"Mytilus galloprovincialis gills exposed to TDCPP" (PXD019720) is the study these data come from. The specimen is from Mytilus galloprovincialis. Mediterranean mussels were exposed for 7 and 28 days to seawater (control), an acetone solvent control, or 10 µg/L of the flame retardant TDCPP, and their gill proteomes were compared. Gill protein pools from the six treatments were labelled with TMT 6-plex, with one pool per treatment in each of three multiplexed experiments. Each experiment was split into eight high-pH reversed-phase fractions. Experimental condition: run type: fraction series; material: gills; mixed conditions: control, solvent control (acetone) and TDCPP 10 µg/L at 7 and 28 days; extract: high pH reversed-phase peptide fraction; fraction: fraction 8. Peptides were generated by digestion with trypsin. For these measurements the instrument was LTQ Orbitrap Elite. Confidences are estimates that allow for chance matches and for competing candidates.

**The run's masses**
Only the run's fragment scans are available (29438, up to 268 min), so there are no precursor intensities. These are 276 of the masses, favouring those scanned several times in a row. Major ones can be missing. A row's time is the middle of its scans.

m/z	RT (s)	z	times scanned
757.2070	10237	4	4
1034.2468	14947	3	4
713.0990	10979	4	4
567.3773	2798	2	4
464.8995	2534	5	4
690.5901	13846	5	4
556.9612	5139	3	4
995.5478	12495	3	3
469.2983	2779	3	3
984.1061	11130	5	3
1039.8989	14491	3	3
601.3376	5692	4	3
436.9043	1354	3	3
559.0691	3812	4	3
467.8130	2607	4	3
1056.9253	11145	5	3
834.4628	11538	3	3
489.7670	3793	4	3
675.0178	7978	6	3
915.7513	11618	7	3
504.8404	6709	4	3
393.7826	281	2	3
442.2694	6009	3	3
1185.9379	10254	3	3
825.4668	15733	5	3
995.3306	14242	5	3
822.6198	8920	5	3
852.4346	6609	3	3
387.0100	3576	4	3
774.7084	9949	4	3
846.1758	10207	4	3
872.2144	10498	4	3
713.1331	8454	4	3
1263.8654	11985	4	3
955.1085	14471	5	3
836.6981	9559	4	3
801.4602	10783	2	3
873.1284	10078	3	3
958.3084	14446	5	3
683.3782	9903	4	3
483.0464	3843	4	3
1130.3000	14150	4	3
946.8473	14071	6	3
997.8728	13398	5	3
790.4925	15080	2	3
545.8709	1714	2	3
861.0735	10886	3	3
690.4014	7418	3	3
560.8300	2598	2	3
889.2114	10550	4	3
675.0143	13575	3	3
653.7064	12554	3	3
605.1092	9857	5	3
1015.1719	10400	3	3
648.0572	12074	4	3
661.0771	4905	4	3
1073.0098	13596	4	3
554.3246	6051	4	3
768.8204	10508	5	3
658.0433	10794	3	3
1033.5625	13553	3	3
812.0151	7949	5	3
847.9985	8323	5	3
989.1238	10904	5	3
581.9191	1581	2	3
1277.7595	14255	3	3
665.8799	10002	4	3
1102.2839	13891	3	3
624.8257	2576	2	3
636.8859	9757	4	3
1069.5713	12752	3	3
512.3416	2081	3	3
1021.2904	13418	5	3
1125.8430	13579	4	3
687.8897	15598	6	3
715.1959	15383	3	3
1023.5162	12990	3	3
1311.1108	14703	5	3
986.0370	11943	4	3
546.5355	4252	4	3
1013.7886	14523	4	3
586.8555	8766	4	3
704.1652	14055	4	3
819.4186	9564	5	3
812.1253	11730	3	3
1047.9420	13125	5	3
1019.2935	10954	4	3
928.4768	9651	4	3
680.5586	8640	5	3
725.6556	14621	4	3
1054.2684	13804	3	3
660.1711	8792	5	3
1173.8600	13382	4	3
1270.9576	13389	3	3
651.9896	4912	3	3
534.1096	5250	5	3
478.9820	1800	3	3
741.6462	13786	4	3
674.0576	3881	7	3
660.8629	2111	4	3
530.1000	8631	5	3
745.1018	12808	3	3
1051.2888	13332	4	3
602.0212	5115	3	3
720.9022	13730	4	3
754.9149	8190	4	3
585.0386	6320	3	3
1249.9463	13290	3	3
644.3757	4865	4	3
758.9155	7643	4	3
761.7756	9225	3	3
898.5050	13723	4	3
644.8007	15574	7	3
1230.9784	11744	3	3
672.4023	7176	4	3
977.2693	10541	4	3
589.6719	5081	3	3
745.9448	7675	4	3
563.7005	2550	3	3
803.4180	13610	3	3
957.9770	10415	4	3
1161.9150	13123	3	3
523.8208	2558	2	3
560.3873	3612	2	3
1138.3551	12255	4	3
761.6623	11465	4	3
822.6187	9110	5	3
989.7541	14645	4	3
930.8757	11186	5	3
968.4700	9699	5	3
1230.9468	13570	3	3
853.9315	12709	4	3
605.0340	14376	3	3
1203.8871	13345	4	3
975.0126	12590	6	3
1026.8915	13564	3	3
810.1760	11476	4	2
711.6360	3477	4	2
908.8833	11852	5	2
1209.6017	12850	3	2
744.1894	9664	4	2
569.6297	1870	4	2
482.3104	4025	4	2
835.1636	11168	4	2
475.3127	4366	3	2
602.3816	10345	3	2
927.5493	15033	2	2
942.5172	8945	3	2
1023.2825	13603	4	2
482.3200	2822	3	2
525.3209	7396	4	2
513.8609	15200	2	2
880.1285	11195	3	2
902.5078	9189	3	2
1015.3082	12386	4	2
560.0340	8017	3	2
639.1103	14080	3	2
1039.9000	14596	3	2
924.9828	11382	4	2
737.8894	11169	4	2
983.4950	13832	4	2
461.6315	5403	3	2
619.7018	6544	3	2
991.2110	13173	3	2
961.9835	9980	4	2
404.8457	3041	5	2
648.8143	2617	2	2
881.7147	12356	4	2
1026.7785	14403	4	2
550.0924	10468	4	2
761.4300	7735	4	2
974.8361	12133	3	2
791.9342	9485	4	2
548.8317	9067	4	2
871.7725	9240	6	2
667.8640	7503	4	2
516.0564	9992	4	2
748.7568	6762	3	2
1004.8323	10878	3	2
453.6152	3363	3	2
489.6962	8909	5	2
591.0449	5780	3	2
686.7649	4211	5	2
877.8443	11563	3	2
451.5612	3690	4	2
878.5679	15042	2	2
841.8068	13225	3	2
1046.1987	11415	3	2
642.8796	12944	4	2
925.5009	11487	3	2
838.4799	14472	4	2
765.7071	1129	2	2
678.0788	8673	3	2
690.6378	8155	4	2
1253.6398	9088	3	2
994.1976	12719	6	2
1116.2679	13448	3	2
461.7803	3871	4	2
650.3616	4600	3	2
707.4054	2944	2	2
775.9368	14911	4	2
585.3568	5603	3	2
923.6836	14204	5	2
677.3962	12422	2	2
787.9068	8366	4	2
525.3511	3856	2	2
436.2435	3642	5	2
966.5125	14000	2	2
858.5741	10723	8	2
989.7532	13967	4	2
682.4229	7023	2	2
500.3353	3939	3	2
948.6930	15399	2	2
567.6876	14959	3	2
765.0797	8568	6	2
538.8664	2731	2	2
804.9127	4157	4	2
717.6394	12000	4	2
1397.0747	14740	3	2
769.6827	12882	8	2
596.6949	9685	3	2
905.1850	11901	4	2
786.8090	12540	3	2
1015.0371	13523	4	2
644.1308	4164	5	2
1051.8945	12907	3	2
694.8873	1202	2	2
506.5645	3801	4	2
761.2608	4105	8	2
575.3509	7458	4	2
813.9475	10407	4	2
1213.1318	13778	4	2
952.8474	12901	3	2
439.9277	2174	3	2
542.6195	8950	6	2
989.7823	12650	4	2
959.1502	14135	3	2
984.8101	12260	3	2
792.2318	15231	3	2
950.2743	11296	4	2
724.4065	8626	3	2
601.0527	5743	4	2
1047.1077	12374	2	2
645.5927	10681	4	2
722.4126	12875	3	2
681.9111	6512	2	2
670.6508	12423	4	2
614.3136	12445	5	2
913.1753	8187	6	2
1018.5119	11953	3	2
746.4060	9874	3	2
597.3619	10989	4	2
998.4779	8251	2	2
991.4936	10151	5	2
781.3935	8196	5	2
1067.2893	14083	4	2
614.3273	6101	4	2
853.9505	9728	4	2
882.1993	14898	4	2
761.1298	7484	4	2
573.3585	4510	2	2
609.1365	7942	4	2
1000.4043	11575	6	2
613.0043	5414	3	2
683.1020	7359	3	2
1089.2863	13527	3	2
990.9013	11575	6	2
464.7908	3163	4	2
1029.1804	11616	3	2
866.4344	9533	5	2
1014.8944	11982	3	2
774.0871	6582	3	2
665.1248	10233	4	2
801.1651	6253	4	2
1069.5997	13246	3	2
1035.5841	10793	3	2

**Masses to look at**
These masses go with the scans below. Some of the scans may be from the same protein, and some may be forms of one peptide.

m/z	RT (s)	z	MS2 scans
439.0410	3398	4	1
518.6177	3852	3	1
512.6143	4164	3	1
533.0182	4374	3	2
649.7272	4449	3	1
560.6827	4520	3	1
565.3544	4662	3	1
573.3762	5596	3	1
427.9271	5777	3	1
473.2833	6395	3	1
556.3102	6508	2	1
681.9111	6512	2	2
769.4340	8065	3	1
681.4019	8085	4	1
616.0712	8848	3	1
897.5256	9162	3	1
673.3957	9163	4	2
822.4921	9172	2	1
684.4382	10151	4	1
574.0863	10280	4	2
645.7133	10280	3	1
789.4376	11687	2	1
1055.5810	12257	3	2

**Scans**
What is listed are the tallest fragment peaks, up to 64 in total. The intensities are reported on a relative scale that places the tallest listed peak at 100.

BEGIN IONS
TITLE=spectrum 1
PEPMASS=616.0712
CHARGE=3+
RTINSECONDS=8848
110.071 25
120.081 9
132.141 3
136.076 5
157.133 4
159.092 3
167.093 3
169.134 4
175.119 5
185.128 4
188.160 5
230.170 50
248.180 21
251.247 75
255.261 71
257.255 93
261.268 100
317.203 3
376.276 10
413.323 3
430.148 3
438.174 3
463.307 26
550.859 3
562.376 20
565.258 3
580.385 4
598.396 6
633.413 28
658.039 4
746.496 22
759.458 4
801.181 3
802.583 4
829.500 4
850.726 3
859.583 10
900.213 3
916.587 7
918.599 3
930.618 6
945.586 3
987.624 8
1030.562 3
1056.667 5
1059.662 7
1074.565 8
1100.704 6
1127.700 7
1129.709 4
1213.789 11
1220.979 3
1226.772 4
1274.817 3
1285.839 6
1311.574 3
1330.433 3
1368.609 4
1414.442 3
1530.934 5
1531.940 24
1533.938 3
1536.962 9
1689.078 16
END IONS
Explained peaks: 376.276 y(1) +K(+229.16), 463.307 y(2) +S, 562.376 y(3) +V, 633.413 y(4) +A, 746.496 y(5) +L, 859.583 y(6) +L, 930.618 y(7) +A, 1059.662 y(8) +E, 317.203 b(1) +(+229.16)-S, 916.587 b(4) +LK(+229.16)E, 987.624 b(5) +A, 1100.704 b(6) +L, 550.859 b(6)^2, 1213.789 b(7) +L, 598.396 b(7)-H2O^2, 230.170 cleaved tag
Interpretation: (+229.16)-SLK(+229.16)EALLAVSK(+229.16) (prob. 99%)

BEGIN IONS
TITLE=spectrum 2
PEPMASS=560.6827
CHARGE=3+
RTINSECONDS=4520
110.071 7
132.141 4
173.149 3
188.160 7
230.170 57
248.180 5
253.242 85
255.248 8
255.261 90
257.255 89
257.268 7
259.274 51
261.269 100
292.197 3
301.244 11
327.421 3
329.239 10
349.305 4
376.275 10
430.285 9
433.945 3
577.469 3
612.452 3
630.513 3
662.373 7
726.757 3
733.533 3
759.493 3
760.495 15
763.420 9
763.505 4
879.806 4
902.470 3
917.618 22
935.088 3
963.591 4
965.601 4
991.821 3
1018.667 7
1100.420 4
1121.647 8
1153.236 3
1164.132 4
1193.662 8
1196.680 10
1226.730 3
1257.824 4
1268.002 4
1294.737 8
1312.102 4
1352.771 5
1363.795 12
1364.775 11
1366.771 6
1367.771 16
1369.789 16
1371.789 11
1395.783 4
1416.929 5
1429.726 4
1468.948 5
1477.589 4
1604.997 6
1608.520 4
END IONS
Explained peaks: 376.275 y(1) +K(+229.16), 733.533 y(2) +K(+229.16), 917.618 y(4) +PS, 1018.667 y(5) +T, 329.239 b(1) +(+229.16)-V, 430.285 b(2) +T, 662.373 b(4) +MT, 763.420 b(5) +T, 301.244 a(1), 230.170 cleaved tag
Interpretation: (+229.16)-VTMTTPSK(+229.16)K(+229.16) (prob. 90%)

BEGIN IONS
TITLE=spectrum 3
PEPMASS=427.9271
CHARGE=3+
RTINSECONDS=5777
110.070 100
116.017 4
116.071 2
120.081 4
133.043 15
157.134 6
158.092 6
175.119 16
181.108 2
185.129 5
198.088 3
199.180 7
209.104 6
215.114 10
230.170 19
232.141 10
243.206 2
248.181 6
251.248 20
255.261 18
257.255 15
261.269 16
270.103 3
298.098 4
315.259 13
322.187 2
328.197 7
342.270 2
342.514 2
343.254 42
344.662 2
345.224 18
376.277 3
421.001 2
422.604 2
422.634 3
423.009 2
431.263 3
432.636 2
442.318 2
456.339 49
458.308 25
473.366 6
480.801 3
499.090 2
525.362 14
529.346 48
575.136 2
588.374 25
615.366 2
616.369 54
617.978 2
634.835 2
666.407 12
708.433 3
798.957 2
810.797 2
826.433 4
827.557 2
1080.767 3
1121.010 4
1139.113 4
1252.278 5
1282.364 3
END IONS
Explained peaks: 175.119 y(1) +R, 232.141 y(2) +G, 345.224 y(3) +I, 458.308 y(4) +I, 529.346 y(5) +A, 666.407 y(6) +H, 826.433 y(7) +C(+57.02), 343.254 b(1) +(+229.16)-L, 456.339 b(2) +L, 616.369 b(3) +C(+57.02), 158.092 y(1)-NH3, 215.114 y(2)-NH3, 328.197 y(3)-NH3, 315.259 a(1), 588.374 a(3), 157.134 internal AI-CO, 181.108 internal HA-CO, 185.129 internal AI, 209.104 internal HA, 270.103 internal C(+57.02)H-CO, 298.098 internal C(+57.02)H, 322.187 internal HAI, 110.070 imm. H, 133.043 imm. C(cam), 230.170 cleaved tag
Interpretation: (+229.16)-LLC(+57.02)HAIIGR (prob. 99%)

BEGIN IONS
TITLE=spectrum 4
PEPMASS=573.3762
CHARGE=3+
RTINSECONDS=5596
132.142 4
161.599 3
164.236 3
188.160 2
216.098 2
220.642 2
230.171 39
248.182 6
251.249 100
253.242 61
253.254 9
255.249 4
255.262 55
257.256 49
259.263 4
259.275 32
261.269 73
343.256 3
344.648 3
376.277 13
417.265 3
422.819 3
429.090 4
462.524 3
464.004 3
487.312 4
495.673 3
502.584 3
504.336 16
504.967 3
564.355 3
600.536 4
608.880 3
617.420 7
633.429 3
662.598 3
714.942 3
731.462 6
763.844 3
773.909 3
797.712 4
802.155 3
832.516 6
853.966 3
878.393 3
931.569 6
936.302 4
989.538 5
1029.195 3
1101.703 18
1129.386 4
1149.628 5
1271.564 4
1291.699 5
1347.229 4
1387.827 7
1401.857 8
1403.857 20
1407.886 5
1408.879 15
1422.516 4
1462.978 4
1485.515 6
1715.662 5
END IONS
Explained peaks: 376.277 y(1) +K(+229.16), 504.336 y(2) +Q, 617.420 y(3) +I, 731.462 y(4) +N, 832.516 y(5) +T, 931.569 y(6) +V, 343.256 b(1) +(+229.16)-L, 1101.703 b(6), 487.312 y(2)-NH3, 230.171 cleaved tag
Interpretation: (+229.16)-LK(+229.16)SVTNIQK(+229.16) (prob. 90%)

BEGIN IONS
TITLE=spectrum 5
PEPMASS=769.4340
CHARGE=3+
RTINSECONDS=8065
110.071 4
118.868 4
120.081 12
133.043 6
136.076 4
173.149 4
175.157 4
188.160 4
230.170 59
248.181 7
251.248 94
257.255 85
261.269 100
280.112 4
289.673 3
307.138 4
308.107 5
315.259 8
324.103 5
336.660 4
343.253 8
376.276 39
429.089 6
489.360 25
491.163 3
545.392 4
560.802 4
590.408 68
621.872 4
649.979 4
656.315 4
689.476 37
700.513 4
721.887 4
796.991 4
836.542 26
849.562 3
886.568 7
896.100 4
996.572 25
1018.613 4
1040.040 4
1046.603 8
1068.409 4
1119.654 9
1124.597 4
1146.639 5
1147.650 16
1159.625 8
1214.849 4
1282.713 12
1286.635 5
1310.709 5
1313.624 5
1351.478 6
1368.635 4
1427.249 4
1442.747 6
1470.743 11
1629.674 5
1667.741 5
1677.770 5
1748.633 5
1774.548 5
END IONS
Explained peaks: 376.276 y(1) +K(+229.16), 489.360 y(2) +L, 590.408 y(3) +T, 689.476 y(4) +V, 836.542 y(5) +F, 996.572 y(6) +C(+57.02), 1159.625 y(7) +Y, 343.253 b(1) +(+229.16)-I, 700.513 b(2) +K(+229.16), 886.568 b(4) +GE, 1046.603 b(5) +C(+57.02), 1147.650 b(6) +T, 1310.709 b(7) +Y, 1470.743 b(8) +C(+57.02), 315.259 a(1), 1018.613 a(5), 1119.654 a(6), 1282.713 a(7), 1442.747 a(8), 120.081 imm. F, 133.043 imm. C(cam), 136.076 imm. Y, 230.170 cleaved tag
Interpretation: (+229.16)-IK(+229.16)GEC(+57.02)TYC(+57.02)FVTLK(+229.16) (prob. 99%)

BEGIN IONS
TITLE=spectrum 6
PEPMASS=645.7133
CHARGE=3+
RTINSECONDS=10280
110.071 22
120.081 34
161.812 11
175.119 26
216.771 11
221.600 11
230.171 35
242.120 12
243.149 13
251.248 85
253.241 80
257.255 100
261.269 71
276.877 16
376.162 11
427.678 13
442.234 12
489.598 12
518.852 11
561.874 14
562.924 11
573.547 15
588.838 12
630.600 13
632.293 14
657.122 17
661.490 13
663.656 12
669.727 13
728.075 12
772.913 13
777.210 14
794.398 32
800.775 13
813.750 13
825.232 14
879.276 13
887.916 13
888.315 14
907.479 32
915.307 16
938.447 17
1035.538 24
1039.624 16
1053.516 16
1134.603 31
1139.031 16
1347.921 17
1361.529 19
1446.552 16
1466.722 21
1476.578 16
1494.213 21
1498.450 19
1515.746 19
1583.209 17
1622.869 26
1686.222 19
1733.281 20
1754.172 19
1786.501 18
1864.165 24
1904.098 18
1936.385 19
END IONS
Explained peaks: 175.119 y(1) +R, 794.398 y(6), 907.479 y(7) +I, 1035.538 y(8) +Q, 1134.603 y(9) +V, 120.081 imm. F, 230.171 cleaved tag
Interpretation: (+229.16)-K(+229.16)DVVQIFNNMLR (prob. 90%)

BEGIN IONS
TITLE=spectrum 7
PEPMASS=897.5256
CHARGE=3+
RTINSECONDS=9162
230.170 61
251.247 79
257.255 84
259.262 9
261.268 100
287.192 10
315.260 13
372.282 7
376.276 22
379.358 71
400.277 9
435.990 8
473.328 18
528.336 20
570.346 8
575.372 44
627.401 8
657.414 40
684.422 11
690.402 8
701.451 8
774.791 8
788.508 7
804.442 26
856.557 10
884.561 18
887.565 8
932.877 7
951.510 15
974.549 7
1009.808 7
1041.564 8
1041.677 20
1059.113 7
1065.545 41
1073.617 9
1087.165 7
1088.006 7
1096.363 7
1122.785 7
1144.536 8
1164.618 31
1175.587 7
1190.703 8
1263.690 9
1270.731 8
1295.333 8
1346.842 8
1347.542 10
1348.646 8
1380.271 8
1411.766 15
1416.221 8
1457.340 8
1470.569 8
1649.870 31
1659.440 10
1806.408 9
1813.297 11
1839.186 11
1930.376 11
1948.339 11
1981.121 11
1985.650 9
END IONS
Explained peaks: 376.276 y(1) +K(+229.16), 575.372 y(3) +AQ, 690.402 y(4) +D, 804.442 y(5) +N, 951.510 y(6) +F, 1065.545 y(7) +N, 1164.618 y(8) +V, 1263.690 y(9) +V, 1649.870 y(13), 287.192 b(1) +(+229.16)-G, 400.277 b(2) +L, 528.336 b(3) +Q, 627.401 b(4) +V, 684.422 b(5) +G, 1041.677 b(6) +K(+229.16), 1073.617 y(16)-NH3^2, 372.282 a(2), 230.170 cleaved tag
Interpretation: (+229.16)-GLQVGK(+229.16)PAAFVVNFNDAQK(+229.16) (prob. 99%)

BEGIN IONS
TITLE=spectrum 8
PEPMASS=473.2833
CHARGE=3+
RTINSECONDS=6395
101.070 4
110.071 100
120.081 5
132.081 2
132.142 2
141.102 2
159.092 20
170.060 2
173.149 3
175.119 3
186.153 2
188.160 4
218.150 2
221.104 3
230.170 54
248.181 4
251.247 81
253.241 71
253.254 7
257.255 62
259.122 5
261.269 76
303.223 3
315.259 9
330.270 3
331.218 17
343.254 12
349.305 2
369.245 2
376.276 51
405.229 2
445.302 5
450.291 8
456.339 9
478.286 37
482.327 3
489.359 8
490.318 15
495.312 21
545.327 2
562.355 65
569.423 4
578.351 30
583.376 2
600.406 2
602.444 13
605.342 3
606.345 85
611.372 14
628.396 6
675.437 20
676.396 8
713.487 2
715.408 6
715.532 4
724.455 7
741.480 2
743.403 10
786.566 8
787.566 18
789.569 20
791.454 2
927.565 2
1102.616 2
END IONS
Explained peaks: 376.276 y(1) +K(+229.16), 562.355 y(2) +W, 675.437 y(3) +L, 331.218 b(1) +(+229.16)-T, 478.286 b(2) +F, 606.345 b(3) +Q, 743.403 b(4) +H, 545.327 y(2)-NH3, 303.223 a(1), 450.291 a(2), 578.351 a(3), 715.408 a(4), 101.070 imm. Q, 110.071 imm. H, 120.081 imm. F, 159.092 imm. W, 230.170 cleaved tag
Interpretation: (+229.16)-TFQHLWK(+229.16) (prob. 98%)

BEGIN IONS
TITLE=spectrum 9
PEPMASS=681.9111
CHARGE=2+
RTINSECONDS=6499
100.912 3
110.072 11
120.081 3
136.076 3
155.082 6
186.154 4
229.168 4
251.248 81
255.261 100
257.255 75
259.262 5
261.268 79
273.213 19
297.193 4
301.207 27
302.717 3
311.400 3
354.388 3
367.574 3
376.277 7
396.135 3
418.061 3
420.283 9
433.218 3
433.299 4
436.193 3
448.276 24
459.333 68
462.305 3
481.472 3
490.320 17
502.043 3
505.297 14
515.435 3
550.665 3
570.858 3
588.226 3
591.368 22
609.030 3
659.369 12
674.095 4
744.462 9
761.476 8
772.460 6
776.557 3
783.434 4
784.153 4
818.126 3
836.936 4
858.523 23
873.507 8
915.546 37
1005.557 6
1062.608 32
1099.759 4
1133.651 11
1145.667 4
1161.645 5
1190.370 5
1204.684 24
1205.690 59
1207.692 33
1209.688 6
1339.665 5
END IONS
Explained peaks: 376.277 y(1) +K(+229.16), 433.299 y(2) +G, 490.320 y(3) +G, 591.368 y(4) +T, 761.476 y(6) +GL, 858.523 y(7) +P, 915.546 y(8) +G, 1062.608 y(9) +F, 301.207 b(1) +(+229.16)-A, 448.276 b(2) +F, 505.297 b(3) +G, 659.369 b(5) +PG, 772.460 b(6) +L, 873.507 b(7) +T, 273.213 a(1), 420.283 a(2), 744.462 a(6), 120.081 imm. F
Interpretation: (+229.16)-AFGPGLTGGK(+229.16) (prob. 99%)

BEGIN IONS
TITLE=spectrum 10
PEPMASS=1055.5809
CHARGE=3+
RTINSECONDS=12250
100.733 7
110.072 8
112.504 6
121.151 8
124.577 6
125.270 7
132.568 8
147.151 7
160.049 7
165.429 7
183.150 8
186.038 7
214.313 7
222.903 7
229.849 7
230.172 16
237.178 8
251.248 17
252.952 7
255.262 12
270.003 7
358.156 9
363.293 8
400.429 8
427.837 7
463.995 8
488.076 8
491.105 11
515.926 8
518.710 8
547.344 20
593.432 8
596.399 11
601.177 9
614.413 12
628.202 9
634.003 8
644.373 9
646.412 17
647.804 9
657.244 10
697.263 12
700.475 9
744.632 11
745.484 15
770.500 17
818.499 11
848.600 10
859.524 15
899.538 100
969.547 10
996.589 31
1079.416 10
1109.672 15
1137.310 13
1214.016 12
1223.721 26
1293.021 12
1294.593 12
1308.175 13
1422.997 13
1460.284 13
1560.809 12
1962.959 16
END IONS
Explained peaks: 547.344 y(3) +GNK(+229.16), 646.412 y(4) +V, 745.484 y(5) +V, 859.524 y(6) +N, 614.413 b(4), 770.500 b(6) +VG, 899.538 b(7) +E, 996.589 b(8) +P, 1109.672 b(9) +I, 1223.721 b(10) +N, 596.399 b(4)-H2O, 110.072 imm. H, 230.172 cleaved tag
Interpretation: (+229.16)-VLATVGEPINPEAWLWYHNVVGNK(+229.16) (prob. 90%)

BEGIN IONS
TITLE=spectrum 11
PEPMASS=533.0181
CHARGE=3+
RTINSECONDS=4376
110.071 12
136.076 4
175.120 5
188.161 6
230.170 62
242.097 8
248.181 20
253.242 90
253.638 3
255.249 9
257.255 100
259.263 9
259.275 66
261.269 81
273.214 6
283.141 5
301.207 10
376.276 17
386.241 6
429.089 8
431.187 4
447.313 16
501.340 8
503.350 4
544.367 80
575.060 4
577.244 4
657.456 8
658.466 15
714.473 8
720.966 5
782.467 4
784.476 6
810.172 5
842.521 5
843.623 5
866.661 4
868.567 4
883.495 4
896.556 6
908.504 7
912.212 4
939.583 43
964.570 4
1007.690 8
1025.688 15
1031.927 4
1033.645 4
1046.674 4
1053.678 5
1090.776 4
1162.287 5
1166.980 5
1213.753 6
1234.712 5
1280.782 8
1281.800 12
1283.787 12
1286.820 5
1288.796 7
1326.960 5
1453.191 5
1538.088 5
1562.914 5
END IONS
Explained peaks: 376.276 y(1) +K(+229.16), 447.313 y(2) +A, 544.367 y(3) +P, 657.456 y(4) +L, 714.473 y(5) +G, 939.583 y(7) +PQ, 301.207 b(1) +(+229.16)-A, 658.466 b(2) +K(+229.16), 1053.678 b(6), 273.214 a(1), 1025.688 a(6), 283.141 internal PQG, 230.170 cleaved tag
Interpretation: (+229.16)-AK(+229.16)PQGLPAK(+229.16) (prob. 99%)

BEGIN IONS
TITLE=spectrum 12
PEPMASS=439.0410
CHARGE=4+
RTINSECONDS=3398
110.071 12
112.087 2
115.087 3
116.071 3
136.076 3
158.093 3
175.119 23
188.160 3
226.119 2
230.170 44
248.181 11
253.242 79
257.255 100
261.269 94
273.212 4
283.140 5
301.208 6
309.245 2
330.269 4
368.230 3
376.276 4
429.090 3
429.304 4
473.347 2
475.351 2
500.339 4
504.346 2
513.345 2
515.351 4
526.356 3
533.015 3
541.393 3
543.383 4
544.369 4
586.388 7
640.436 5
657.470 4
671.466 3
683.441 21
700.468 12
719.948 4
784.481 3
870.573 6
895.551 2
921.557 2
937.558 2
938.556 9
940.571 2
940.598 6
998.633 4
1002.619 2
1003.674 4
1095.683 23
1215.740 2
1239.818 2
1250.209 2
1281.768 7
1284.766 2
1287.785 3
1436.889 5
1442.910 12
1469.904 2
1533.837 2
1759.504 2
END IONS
Relative to scan 11, this peptide measures about 156.10 Da heavier. Recurring here: scan 11's b(1). Shifted by that mass: that scan's y(3) to 700.468 (y(4) here), y(5) to 870.573 (y(6) here), y(7) to 1095.683 (y(8) here).
Explained peaks: 175.119 y(1) +R, 700.468 y(4) +PAK(+229.16), 870.573 y(6) +GL, 998.633 y(7) +Q, 1095.683 y(8) +P, 301.208 b(1) +(+229.16)-A, 940.598 b(5), 158.093 y(1)-NH3, 515.351 y(2)-NH3, 586.388 y(3)-NH3, 683.441 y(4)-NH3, 273.212 a(1), 112.087 imm. R-NH3, 230.170 cleaved tag
Interpretation: (+229.16)-AK(+229.16)PQGLPAK(+229.16)R (prob. 99%)

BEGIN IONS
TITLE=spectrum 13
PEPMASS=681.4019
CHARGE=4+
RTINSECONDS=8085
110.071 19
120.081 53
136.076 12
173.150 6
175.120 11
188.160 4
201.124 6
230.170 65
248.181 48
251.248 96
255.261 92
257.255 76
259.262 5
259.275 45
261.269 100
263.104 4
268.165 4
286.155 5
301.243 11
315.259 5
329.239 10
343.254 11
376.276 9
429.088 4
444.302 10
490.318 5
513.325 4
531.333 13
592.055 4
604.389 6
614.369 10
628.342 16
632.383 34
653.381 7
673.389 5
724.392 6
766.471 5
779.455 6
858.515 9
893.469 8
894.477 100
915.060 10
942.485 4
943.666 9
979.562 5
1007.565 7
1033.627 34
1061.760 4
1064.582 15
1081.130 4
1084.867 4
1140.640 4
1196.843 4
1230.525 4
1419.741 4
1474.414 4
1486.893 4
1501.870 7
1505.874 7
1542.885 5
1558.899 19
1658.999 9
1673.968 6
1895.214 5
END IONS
Explained peaks: 376.276 y(1) +K(+229.16), 943.666 y(4) +PLK(+229.16), 1658.999 y(10), 858.515 y(11)^2 +G, 915.060 y(12)^2 +L, 343.254 b(1) +(+229.16)-L, 444.302 b(2) +T, 531.333 b(3) +S, 632.383 b(4) +T, 779.455 b(5) +F, 894.477 b(6) +D, 1007.565 b(7) +L, 1064.582 b(8) +G, 513.325 b(3)-H2O, 614.369 b(4)-H2O, 315.259 a(1), 604.389 a(4), 979.562 a(7), 268.165 internal LGP, 120.081 imm. F, 230.170 cleaved tag
Interpretation: (+229.16)-LTSTFDLGPNFSNRPLK(+229.16)K(+229.16) (prob. 99%)

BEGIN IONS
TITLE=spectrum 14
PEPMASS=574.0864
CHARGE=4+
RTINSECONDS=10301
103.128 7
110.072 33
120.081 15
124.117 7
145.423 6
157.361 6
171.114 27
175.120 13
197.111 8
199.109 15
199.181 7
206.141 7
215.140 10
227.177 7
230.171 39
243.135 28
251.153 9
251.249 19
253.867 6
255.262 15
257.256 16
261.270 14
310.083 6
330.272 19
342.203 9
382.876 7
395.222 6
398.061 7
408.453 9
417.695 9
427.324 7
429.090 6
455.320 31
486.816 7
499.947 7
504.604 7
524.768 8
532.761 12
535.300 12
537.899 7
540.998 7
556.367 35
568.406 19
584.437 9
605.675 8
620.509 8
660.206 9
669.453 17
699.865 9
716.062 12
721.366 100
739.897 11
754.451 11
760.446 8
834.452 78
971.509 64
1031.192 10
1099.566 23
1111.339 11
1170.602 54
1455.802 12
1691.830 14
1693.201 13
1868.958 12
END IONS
Explained peaks: 175.120 y(1) +R, 535.300 y(4) +NFV, 721.366 y(6) +GE, 834.452 y(7) +L, 971.509 y(8) +H, 1099.566 y(9) +Q, 1170.602 y(10) +A, 699.865 y(12)^2 +EV, 504.604 y(13)^3 +L, 199.109 b(2) +TP, 556.367 b(3) +K(+229.16), 669.453 b(4) +L, 171.114 a(2), 199.181 internal LI-CO, 215.140 internal LE-CO, 227.177 internal LI, 243.135 internal LE, 251.153 internal HL, 342.203 internal LEV, 427.324 internal PK(+229.16)-CO, 455.320 internal PK(+229.16), 568.406 internal PK(+229.16)L, 584.437 internal K(+229.16)LI, 110.072 imm. H, 120.081 imm. F, 230.171 cleaved tag
Interpretation: TPK(+229.16)LILEVAQHLGENFVR (prob. 99%)

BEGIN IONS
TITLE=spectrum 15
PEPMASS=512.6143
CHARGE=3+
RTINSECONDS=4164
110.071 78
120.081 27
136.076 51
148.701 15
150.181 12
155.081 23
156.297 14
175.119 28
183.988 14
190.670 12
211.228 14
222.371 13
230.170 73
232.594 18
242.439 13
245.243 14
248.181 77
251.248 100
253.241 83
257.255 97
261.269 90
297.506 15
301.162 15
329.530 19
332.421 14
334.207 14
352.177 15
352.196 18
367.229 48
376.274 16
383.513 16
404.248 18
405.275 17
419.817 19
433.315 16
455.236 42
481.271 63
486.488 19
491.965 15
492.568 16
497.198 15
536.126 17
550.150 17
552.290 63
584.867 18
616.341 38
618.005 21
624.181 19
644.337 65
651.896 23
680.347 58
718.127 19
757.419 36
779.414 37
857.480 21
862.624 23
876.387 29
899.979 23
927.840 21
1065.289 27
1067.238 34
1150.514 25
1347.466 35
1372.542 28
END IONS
Explained peaks: 175.119 y(1) +R, 301.162 y(3) +S(-18.01)G, 455.236 y(5) +GP, 552.290 y(6) +P, 680.347 y(8) +GA, 779.414 y(9) +V, 367.229 b(1) +(+229.16)-H, 481.271 b(2) +N, 644.337 b(3) +Y, 757.419 b(4) +L, 616.341 a(3), 110.071 imm. H, 136.076 imm. Y, 230.170 cleaved tag
Interpretation: (+229.16)-HNYLVGAPGPS(-18.01)GR (prob. 85%); other (prob. 15%)

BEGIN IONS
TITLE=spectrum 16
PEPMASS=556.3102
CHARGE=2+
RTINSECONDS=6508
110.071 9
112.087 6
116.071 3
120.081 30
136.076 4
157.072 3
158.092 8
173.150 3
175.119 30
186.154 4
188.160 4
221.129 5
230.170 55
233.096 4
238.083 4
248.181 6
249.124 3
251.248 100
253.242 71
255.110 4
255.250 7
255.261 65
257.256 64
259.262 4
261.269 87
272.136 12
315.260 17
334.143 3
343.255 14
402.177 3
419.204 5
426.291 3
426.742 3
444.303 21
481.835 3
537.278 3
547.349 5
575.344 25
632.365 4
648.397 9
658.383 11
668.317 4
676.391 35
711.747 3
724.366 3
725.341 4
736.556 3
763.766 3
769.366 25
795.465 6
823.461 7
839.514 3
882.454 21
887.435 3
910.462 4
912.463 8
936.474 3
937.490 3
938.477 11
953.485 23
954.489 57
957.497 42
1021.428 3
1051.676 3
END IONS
Explained peaks: 175.119 y(1) +R, 537.278 y(4) +TFN, 668.317 y(5) +M, 769.366 y(6) +T, 343.255 b(1) +(+229.16)-L, 444.303 b(2) +T, 575.344 b(3) +M, 676.391 b(4) +T, 823.461 b(5) +F, 158.092 y(1)-NH3, 272.136 y(2)-NH3, 419.204 y(3)-NH3, 426.291 b(2)-H2O, 658.383 b(4)-H2O, 315.260 a(1), 547.349 a(3), 648.397 a(4), 795.465 a(5), 334.143 internal TMT, 112.087 imm. R-NH3, 120.081 imm. F, 230.170 cleaved tag
Interpretation: (+229.16)-LTMTFNR (prob. 99%)

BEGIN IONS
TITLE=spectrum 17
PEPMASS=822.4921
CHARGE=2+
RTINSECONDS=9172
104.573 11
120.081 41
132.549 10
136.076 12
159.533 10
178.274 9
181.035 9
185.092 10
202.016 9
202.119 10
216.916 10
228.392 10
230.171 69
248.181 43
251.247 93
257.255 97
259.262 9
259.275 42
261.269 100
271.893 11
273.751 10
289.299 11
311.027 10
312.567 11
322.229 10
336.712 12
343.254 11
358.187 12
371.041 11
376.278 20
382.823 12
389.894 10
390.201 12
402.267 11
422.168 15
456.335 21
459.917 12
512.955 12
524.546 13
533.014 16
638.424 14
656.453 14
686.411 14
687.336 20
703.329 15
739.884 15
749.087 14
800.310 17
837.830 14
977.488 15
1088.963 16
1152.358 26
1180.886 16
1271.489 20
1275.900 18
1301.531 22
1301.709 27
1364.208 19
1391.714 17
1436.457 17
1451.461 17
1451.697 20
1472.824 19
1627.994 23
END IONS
Explained peaks: 376.278 y(1) +K(+229.16), 686.411 y(3) +FY, 1301.709 y(9), 343.254 b(1) +(+229.16)-I, 456.335 b(2) +L, 656.453 b(4) +LS, 120.081 imm. F, 136.076 imm. Y, 230.171 cleaved tag
Interpretation: (+229.16)-ILLSSSQFYK(+229.16) (prob. 90%)

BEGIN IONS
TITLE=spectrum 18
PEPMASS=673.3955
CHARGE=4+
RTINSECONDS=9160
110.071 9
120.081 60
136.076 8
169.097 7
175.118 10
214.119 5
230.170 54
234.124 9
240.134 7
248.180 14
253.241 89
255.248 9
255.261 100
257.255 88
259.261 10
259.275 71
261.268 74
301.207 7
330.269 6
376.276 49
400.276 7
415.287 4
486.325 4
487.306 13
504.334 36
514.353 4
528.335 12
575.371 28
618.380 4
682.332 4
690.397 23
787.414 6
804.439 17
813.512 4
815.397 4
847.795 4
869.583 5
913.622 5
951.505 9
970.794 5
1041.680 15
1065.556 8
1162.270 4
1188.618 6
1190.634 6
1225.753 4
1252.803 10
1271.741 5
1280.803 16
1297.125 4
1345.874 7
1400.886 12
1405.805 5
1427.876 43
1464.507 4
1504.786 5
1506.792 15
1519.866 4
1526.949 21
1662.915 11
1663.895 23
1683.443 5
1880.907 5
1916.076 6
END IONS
The same neutral mass as scan 7, at another charge and at about the same time. Recurring here: scan 7's b(3), b(6), y(1), y(3), y(4), y(5), y(6) and y(7).
Explained peaks: 376.276 y(1) +K(+229.16), 504.334 y(2) +Q, 575.371 y(3) +A, 690.397 y(4) +D, 804.439 y(5) +N, 951.505 y(6) +F, 1065.556 y(7) +N, 400.276 b(2) +(+229.16)-GL, 528.335 b(3) +Q, 1041.680 b(6) +VGK(+229.16), 1280.803 b(9) +PAA, 1427.876 b(10) +F, 1526.949 b(11) +V, 813.512 b(12)^2 +V, 486.325 y(2)-H2O, 487.306 y(2)-NH3, 787.414 y(5)-NH3, 240.134 internal PAA, 514.353 internal VGK(+229.16), 120.081 imm. F, 230.170 cleaved tag
Interpretation: (+229.16)-GLQVGK(+229.16)PAAFVVNFNDAQK(+229.16) (prob. 99%)

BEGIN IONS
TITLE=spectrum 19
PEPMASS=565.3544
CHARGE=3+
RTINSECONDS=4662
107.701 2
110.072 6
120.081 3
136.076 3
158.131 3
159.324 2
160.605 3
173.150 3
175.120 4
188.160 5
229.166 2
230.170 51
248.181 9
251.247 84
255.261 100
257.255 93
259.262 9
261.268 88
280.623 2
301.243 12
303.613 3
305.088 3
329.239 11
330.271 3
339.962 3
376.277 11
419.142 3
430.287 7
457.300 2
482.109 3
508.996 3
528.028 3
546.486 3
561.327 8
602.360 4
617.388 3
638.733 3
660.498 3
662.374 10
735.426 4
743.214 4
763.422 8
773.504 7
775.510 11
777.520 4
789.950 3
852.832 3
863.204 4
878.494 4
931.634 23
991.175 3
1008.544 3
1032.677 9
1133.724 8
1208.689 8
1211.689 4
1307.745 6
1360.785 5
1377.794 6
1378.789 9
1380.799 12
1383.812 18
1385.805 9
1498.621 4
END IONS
Explained peaks: 376.277 y(1) +K(+229.16), 931.634 y(4) +PTK(+229.16), 1032.677 y(5) +T, 1133.724 y(6) +T, 329.239 b(1) +(+229.16)-V, 430.287 b(2) +T, 561.327 b(3) +M, 662.374 b(4) +T, 763.422 b(5) +T, 301.243 a(1), 735.426 a(5), 230.170 cleaved tag
Interpretation: (+229.16)-VTMTTPTK(+229.16)K(+229.16) (prob. 90%)

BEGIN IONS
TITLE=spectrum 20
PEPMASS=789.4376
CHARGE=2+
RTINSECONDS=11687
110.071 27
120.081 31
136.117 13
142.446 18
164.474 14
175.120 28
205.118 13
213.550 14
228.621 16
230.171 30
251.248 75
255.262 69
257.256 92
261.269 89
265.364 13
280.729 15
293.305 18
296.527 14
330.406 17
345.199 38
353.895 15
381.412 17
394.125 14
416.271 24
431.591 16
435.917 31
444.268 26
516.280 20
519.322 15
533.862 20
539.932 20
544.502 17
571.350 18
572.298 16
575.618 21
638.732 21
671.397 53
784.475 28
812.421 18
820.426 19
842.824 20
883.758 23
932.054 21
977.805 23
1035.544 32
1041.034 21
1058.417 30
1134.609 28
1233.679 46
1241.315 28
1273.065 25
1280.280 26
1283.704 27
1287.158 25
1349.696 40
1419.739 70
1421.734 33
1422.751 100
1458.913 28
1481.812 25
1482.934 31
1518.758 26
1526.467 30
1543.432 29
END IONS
Against scan 6, this peptide measures about 357.26 Da lighter. Recurring here: scan 6's y(1), y(8) and y(9).
Explained peaks: 175.120 y(1) +R, 1035.544 y(8), 1134.609 y(9) +V, 1233.679 y(10) +V, 345.199 b(1) +(+229.16)-D, 444.268 b(2) +V, 671.397 b(4) +VQ, 784.475 b(5) +I, 416.271 a(2), 120.081 imm. F, 230.171 cleaved tag
Interpretation: (+229.16)-DVVQIFNNMLR (prob. 99%)

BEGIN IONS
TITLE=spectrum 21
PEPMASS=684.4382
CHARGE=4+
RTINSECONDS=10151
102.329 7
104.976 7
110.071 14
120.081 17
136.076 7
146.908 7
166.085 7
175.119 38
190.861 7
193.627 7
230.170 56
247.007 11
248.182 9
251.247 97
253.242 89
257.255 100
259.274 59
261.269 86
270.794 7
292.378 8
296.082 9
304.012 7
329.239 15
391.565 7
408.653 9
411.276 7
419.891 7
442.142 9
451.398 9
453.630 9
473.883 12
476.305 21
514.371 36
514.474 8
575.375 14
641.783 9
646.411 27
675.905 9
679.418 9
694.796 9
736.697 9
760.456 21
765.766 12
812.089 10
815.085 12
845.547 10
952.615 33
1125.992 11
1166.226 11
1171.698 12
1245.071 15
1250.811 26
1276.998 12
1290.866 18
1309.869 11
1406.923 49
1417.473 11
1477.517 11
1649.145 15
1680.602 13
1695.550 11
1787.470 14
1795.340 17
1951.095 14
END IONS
Explained peaks: 175.119 y(1) +R, 514.371 y(4) +ILL, 952.615 y(8), 1309.869 y(9) +K(+229.16), 1406.923 y(10) +P, 329.239 b(1) +(+229.16)-V, 476.305 b(2) +F, 575.375 b(3) +V, 646.411 b(4) +A, 760.456 b(5) +N, 120.081 imm. F, 230.170 cleaved tag
Interpretation: (+229.16)-VFVANPNK(+229.16)PK(+229.16)PILDILLR (prob. 99%)

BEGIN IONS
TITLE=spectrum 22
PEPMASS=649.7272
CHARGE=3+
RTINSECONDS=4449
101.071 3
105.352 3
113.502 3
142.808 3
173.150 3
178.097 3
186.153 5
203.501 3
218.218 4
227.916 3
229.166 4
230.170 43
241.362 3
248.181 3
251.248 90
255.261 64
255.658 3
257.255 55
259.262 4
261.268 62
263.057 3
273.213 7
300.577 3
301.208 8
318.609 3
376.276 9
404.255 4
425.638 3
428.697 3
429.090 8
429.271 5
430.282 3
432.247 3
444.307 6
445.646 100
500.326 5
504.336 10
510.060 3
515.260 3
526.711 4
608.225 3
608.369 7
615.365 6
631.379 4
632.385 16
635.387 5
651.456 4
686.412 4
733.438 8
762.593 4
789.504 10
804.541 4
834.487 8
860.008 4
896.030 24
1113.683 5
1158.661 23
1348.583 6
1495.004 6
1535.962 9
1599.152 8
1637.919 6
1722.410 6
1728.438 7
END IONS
Explained peaks: 376.276 y(1) +K(+229.16), 504.336 y(2) +Q, 632.385 y(3) +Q, 733.438 y(4) +T, 834.487 y(5) +T, 1158.661 y(8) +PLN, 301.208 b(1) +(+229.16)-A, 432.247 b(2) +M, 789.504 b(3) +K(+229.16), 500.326 b(5)^2 +PL, 1113.683 b(6) +N, 615.365 y(3)-NH3, 273.213 a(1), 404.255 a(2), 101.071 imm. Q, 230.170 cleaved tag
Interpretation: (+229.16)-AMK(+229.16)PLNTTQQK(+229.16) (prob. 99%)

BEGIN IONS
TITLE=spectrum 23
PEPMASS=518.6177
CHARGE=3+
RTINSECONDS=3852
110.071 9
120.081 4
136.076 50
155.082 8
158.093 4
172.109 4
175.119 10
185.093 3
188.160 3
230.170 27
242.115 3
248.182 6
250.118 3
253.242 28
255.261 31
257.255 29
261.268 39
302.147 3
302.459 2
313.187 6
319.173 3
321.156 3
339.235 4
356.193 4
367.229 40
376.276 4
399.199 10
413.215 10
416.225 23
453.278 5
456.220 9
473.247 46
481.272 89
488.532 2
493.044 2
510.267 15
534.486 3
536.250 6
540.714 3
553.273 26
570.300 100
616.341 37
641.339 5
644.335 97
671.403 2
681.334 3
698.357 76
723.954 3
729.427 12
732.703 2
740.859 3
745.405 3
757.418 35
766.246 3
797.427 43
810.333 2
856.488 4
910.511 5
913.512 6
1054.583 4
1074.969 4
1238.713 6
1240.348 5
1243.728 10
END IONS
Relative to scan 15, the neutral mass is about 18.01 Da heavier. Shared peaks include that scan's b(1), b(2), b(3), b(4) and y(1). Moved by the same mass: that scan's y(3) to 319.173, y(5) to 473.247, y(6) to 570.300, y(8) to 698.357, y(9) to 797.427.
Explained peaks: 175.119 y(1) +R, 319.173 y(3) +SG, 416.225 y(4) +P, 473.247 y(5) +G, 570.300 y(6) +P, 641.339 y(7) +A, 698.357 y(8) +G, 797.427 y(9) +V, 910.511 y(10) +L, 367.229 b(1) +(+229.16)-H, 481.272 b(2) +N, 644.335 b(3) +Y, 757.418 b(4) +L, 856.488 b(5) +V, 913.512 b(6) +G, 158.093 y(1)-NH3, 302.147 y(3)-NH3, 399.199 y(4)-NH3, 456.220 y(5)-NH3, 553.273 y(6)-NH3, 681.334 y(8)-NH3, 339.235 a(1), 453.278 a(2), 616.341 a(3), 729.427 a(4), 155.082 internal PG, 185.093 internal PS, 242.115 internal GPS, 110.071 imm. H, 136.076 imm. Y, 230.170 cleaved tag
Interpretation: (+229.16)-HNYLVGAPGPSGR (prob. 99%)

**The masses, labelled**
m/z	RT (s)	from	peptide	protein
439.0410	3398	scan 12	(+229.16)-AK(+229.16)PQGLPAK(+229.16)R	Allograft inflammatory factor 1 (A0A8B6C981)
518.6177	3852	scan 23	(+229.16)-HNYLVGAPGPSGR	Uncharacterized protein (A0A8B6EZW5)
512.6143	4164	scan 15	(+229.16)-HNYLVGAPGPS(-18.01)GR	Uncharacterized protein (A0A8B6EZW5)
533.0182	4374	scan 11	(+229.16)-AK(+229.16)PQGLPAK(+229.16)	Allograft inflammatory factor 1 (A0A8B6C981)
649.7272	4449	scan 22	(+229.16)-AMK(+229.16)PLNTTQQK(+229.16)	Hydrocephalus-inducing protein (A0A8B6ER63)
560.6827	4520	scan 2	(+229.16)-VTMTTPSK(+229.16)K(+229.16)	Calponin-homology (CH) domain-containing protein (A0A8B6CDM1)
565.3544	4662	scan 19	(+229.16)-VTMTTPTK(+229.16)K(+229.16)	Calponin-homology (CH) domain-containing protein (A0A8B6CDM1)
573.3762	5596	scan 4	(+229.16)-LK(+229.16)SVTNIQK(+229.16)	ATP synthase subunit gamma (A0A8B6GU32)
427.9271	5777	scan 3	(+229.16)-LLC(+57.02)HAIIGR	Hydrocephalus-inducing protein (A0A8B6ER63)
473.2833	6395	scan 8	(+229.16)-TFQHLWK(+229.16)	Multifunctional fusion protein (A0A8B6HF71)
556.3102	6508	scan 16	(+229.16)-LTMTFNR	ATP synthase subunit gamma (A0A8B6GU32)
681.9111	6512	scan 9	(+229.16)-AFGPGLTGGK(+229.16)	Calponin-homology (CH) domain-containing protein (A0A8B6CDM1)
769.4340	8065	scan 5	(+229.16)-IK(+229.16)GEC(+57.02)TYC(+57.02)FVTLK(+229.16)	a variant or close relative of acetate--CoA ligase (A0A8B6DFH9)
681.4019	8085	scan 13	(+229.16)-LTSTFDLGPNFSNRPLK(+229.16)K(+229.16)	Hydrocephalus-inducing protein (A0A8B6ER63)
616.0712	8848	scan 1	(+229.16)-SLK(+229.16)EALLAVSK(+229.16)	Calcium binding protein 39 (A0A8B6E768)
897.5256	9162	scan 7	(+229.16)-GLQVGK(+229.16)PAAFVVNFNDAQK(+229.16)	Calponin-homology (CH) domain-containing protein (A0A8B6CDM1)
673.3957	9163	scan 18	(+229.16)-GLQVGK(+229.16)PAAFVVNFNDAQK(+229.16)	Calponin-homology (CH) domain-containing protein (A0A8B6CDM1)
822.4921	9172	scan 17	(+229.16)-ILLSSSQFYK(+229.16)	Calcium binding protein 39 (A0A8B6E768)
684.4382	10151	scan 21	(+229.16)-VFVANPNK(+229.16)PK(+229.16)PILDILLR	Calcium binding protein 39 (A0A8B6E768)
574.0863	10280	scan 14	TPK(+229.16)LILEVAQHLGENFVR	ATP synthase subunit beta (A0A8B6H7T7)
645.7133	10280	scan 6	(+229.16)-K(+229.16)DVVQIFNNMLR	Calcium binding protein 39 (A0A8B6E768)
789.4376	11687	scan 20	(+229.16)-DVVQIFNNMLR	Calcium binding protein 39 (A0A8B6E768)
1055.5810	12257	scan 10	(+229.16)-VLATVGEPINPEAWLWYHNVVGNK(+229.16)	acetate--CoA ligase (A0A8B6DFH9)

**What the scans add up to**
- Scans 1, 6, 17, 20 and 21: 5 peptides of Calcium binding protein 39 (MGAL_10B079328, A0A8B6E768). These scans cover residues 17-27, 95-106, 158-167 and 279-296 of its 338 residues.
- Scans 2, 7, 9, 18 and 19: 4 peptides of Calponin-homology (CH) domain-containing protein (MGAL_10B092334B, A0A8B6CDM1). These scans cover residues 851-859, 946-954, 1294-1303 and 2429-2447 of its 2730 residues.
- Scans 3, 13 and 22: 3 peptides of Hydrocephalus-inducing protein (MGAL_10B001985, A0A8B6ER63). These scans cover residues 915-932, 1020-1028 and 3066-3076 of its 3293 residues.
- Scans 4 and 16: 2 peptides of ATP synthase subunit gamma (MGAL_10B036546, A0A8B6GU32). These scans cover residues 28-36 and 263-269 of its 289 residues.
- Scans 5 and 10: 2 peptides of acetate--CoA ligase (MGAL_10B092224A, A0A8B6DFH9) or of its close relatives.
- Scans 11 and 12: 2 peptides of Allograft inflammatory factor 1 (MGAL_10B047657, A0A8B6C981). These scans cover residues 138-147 of its 153 residues.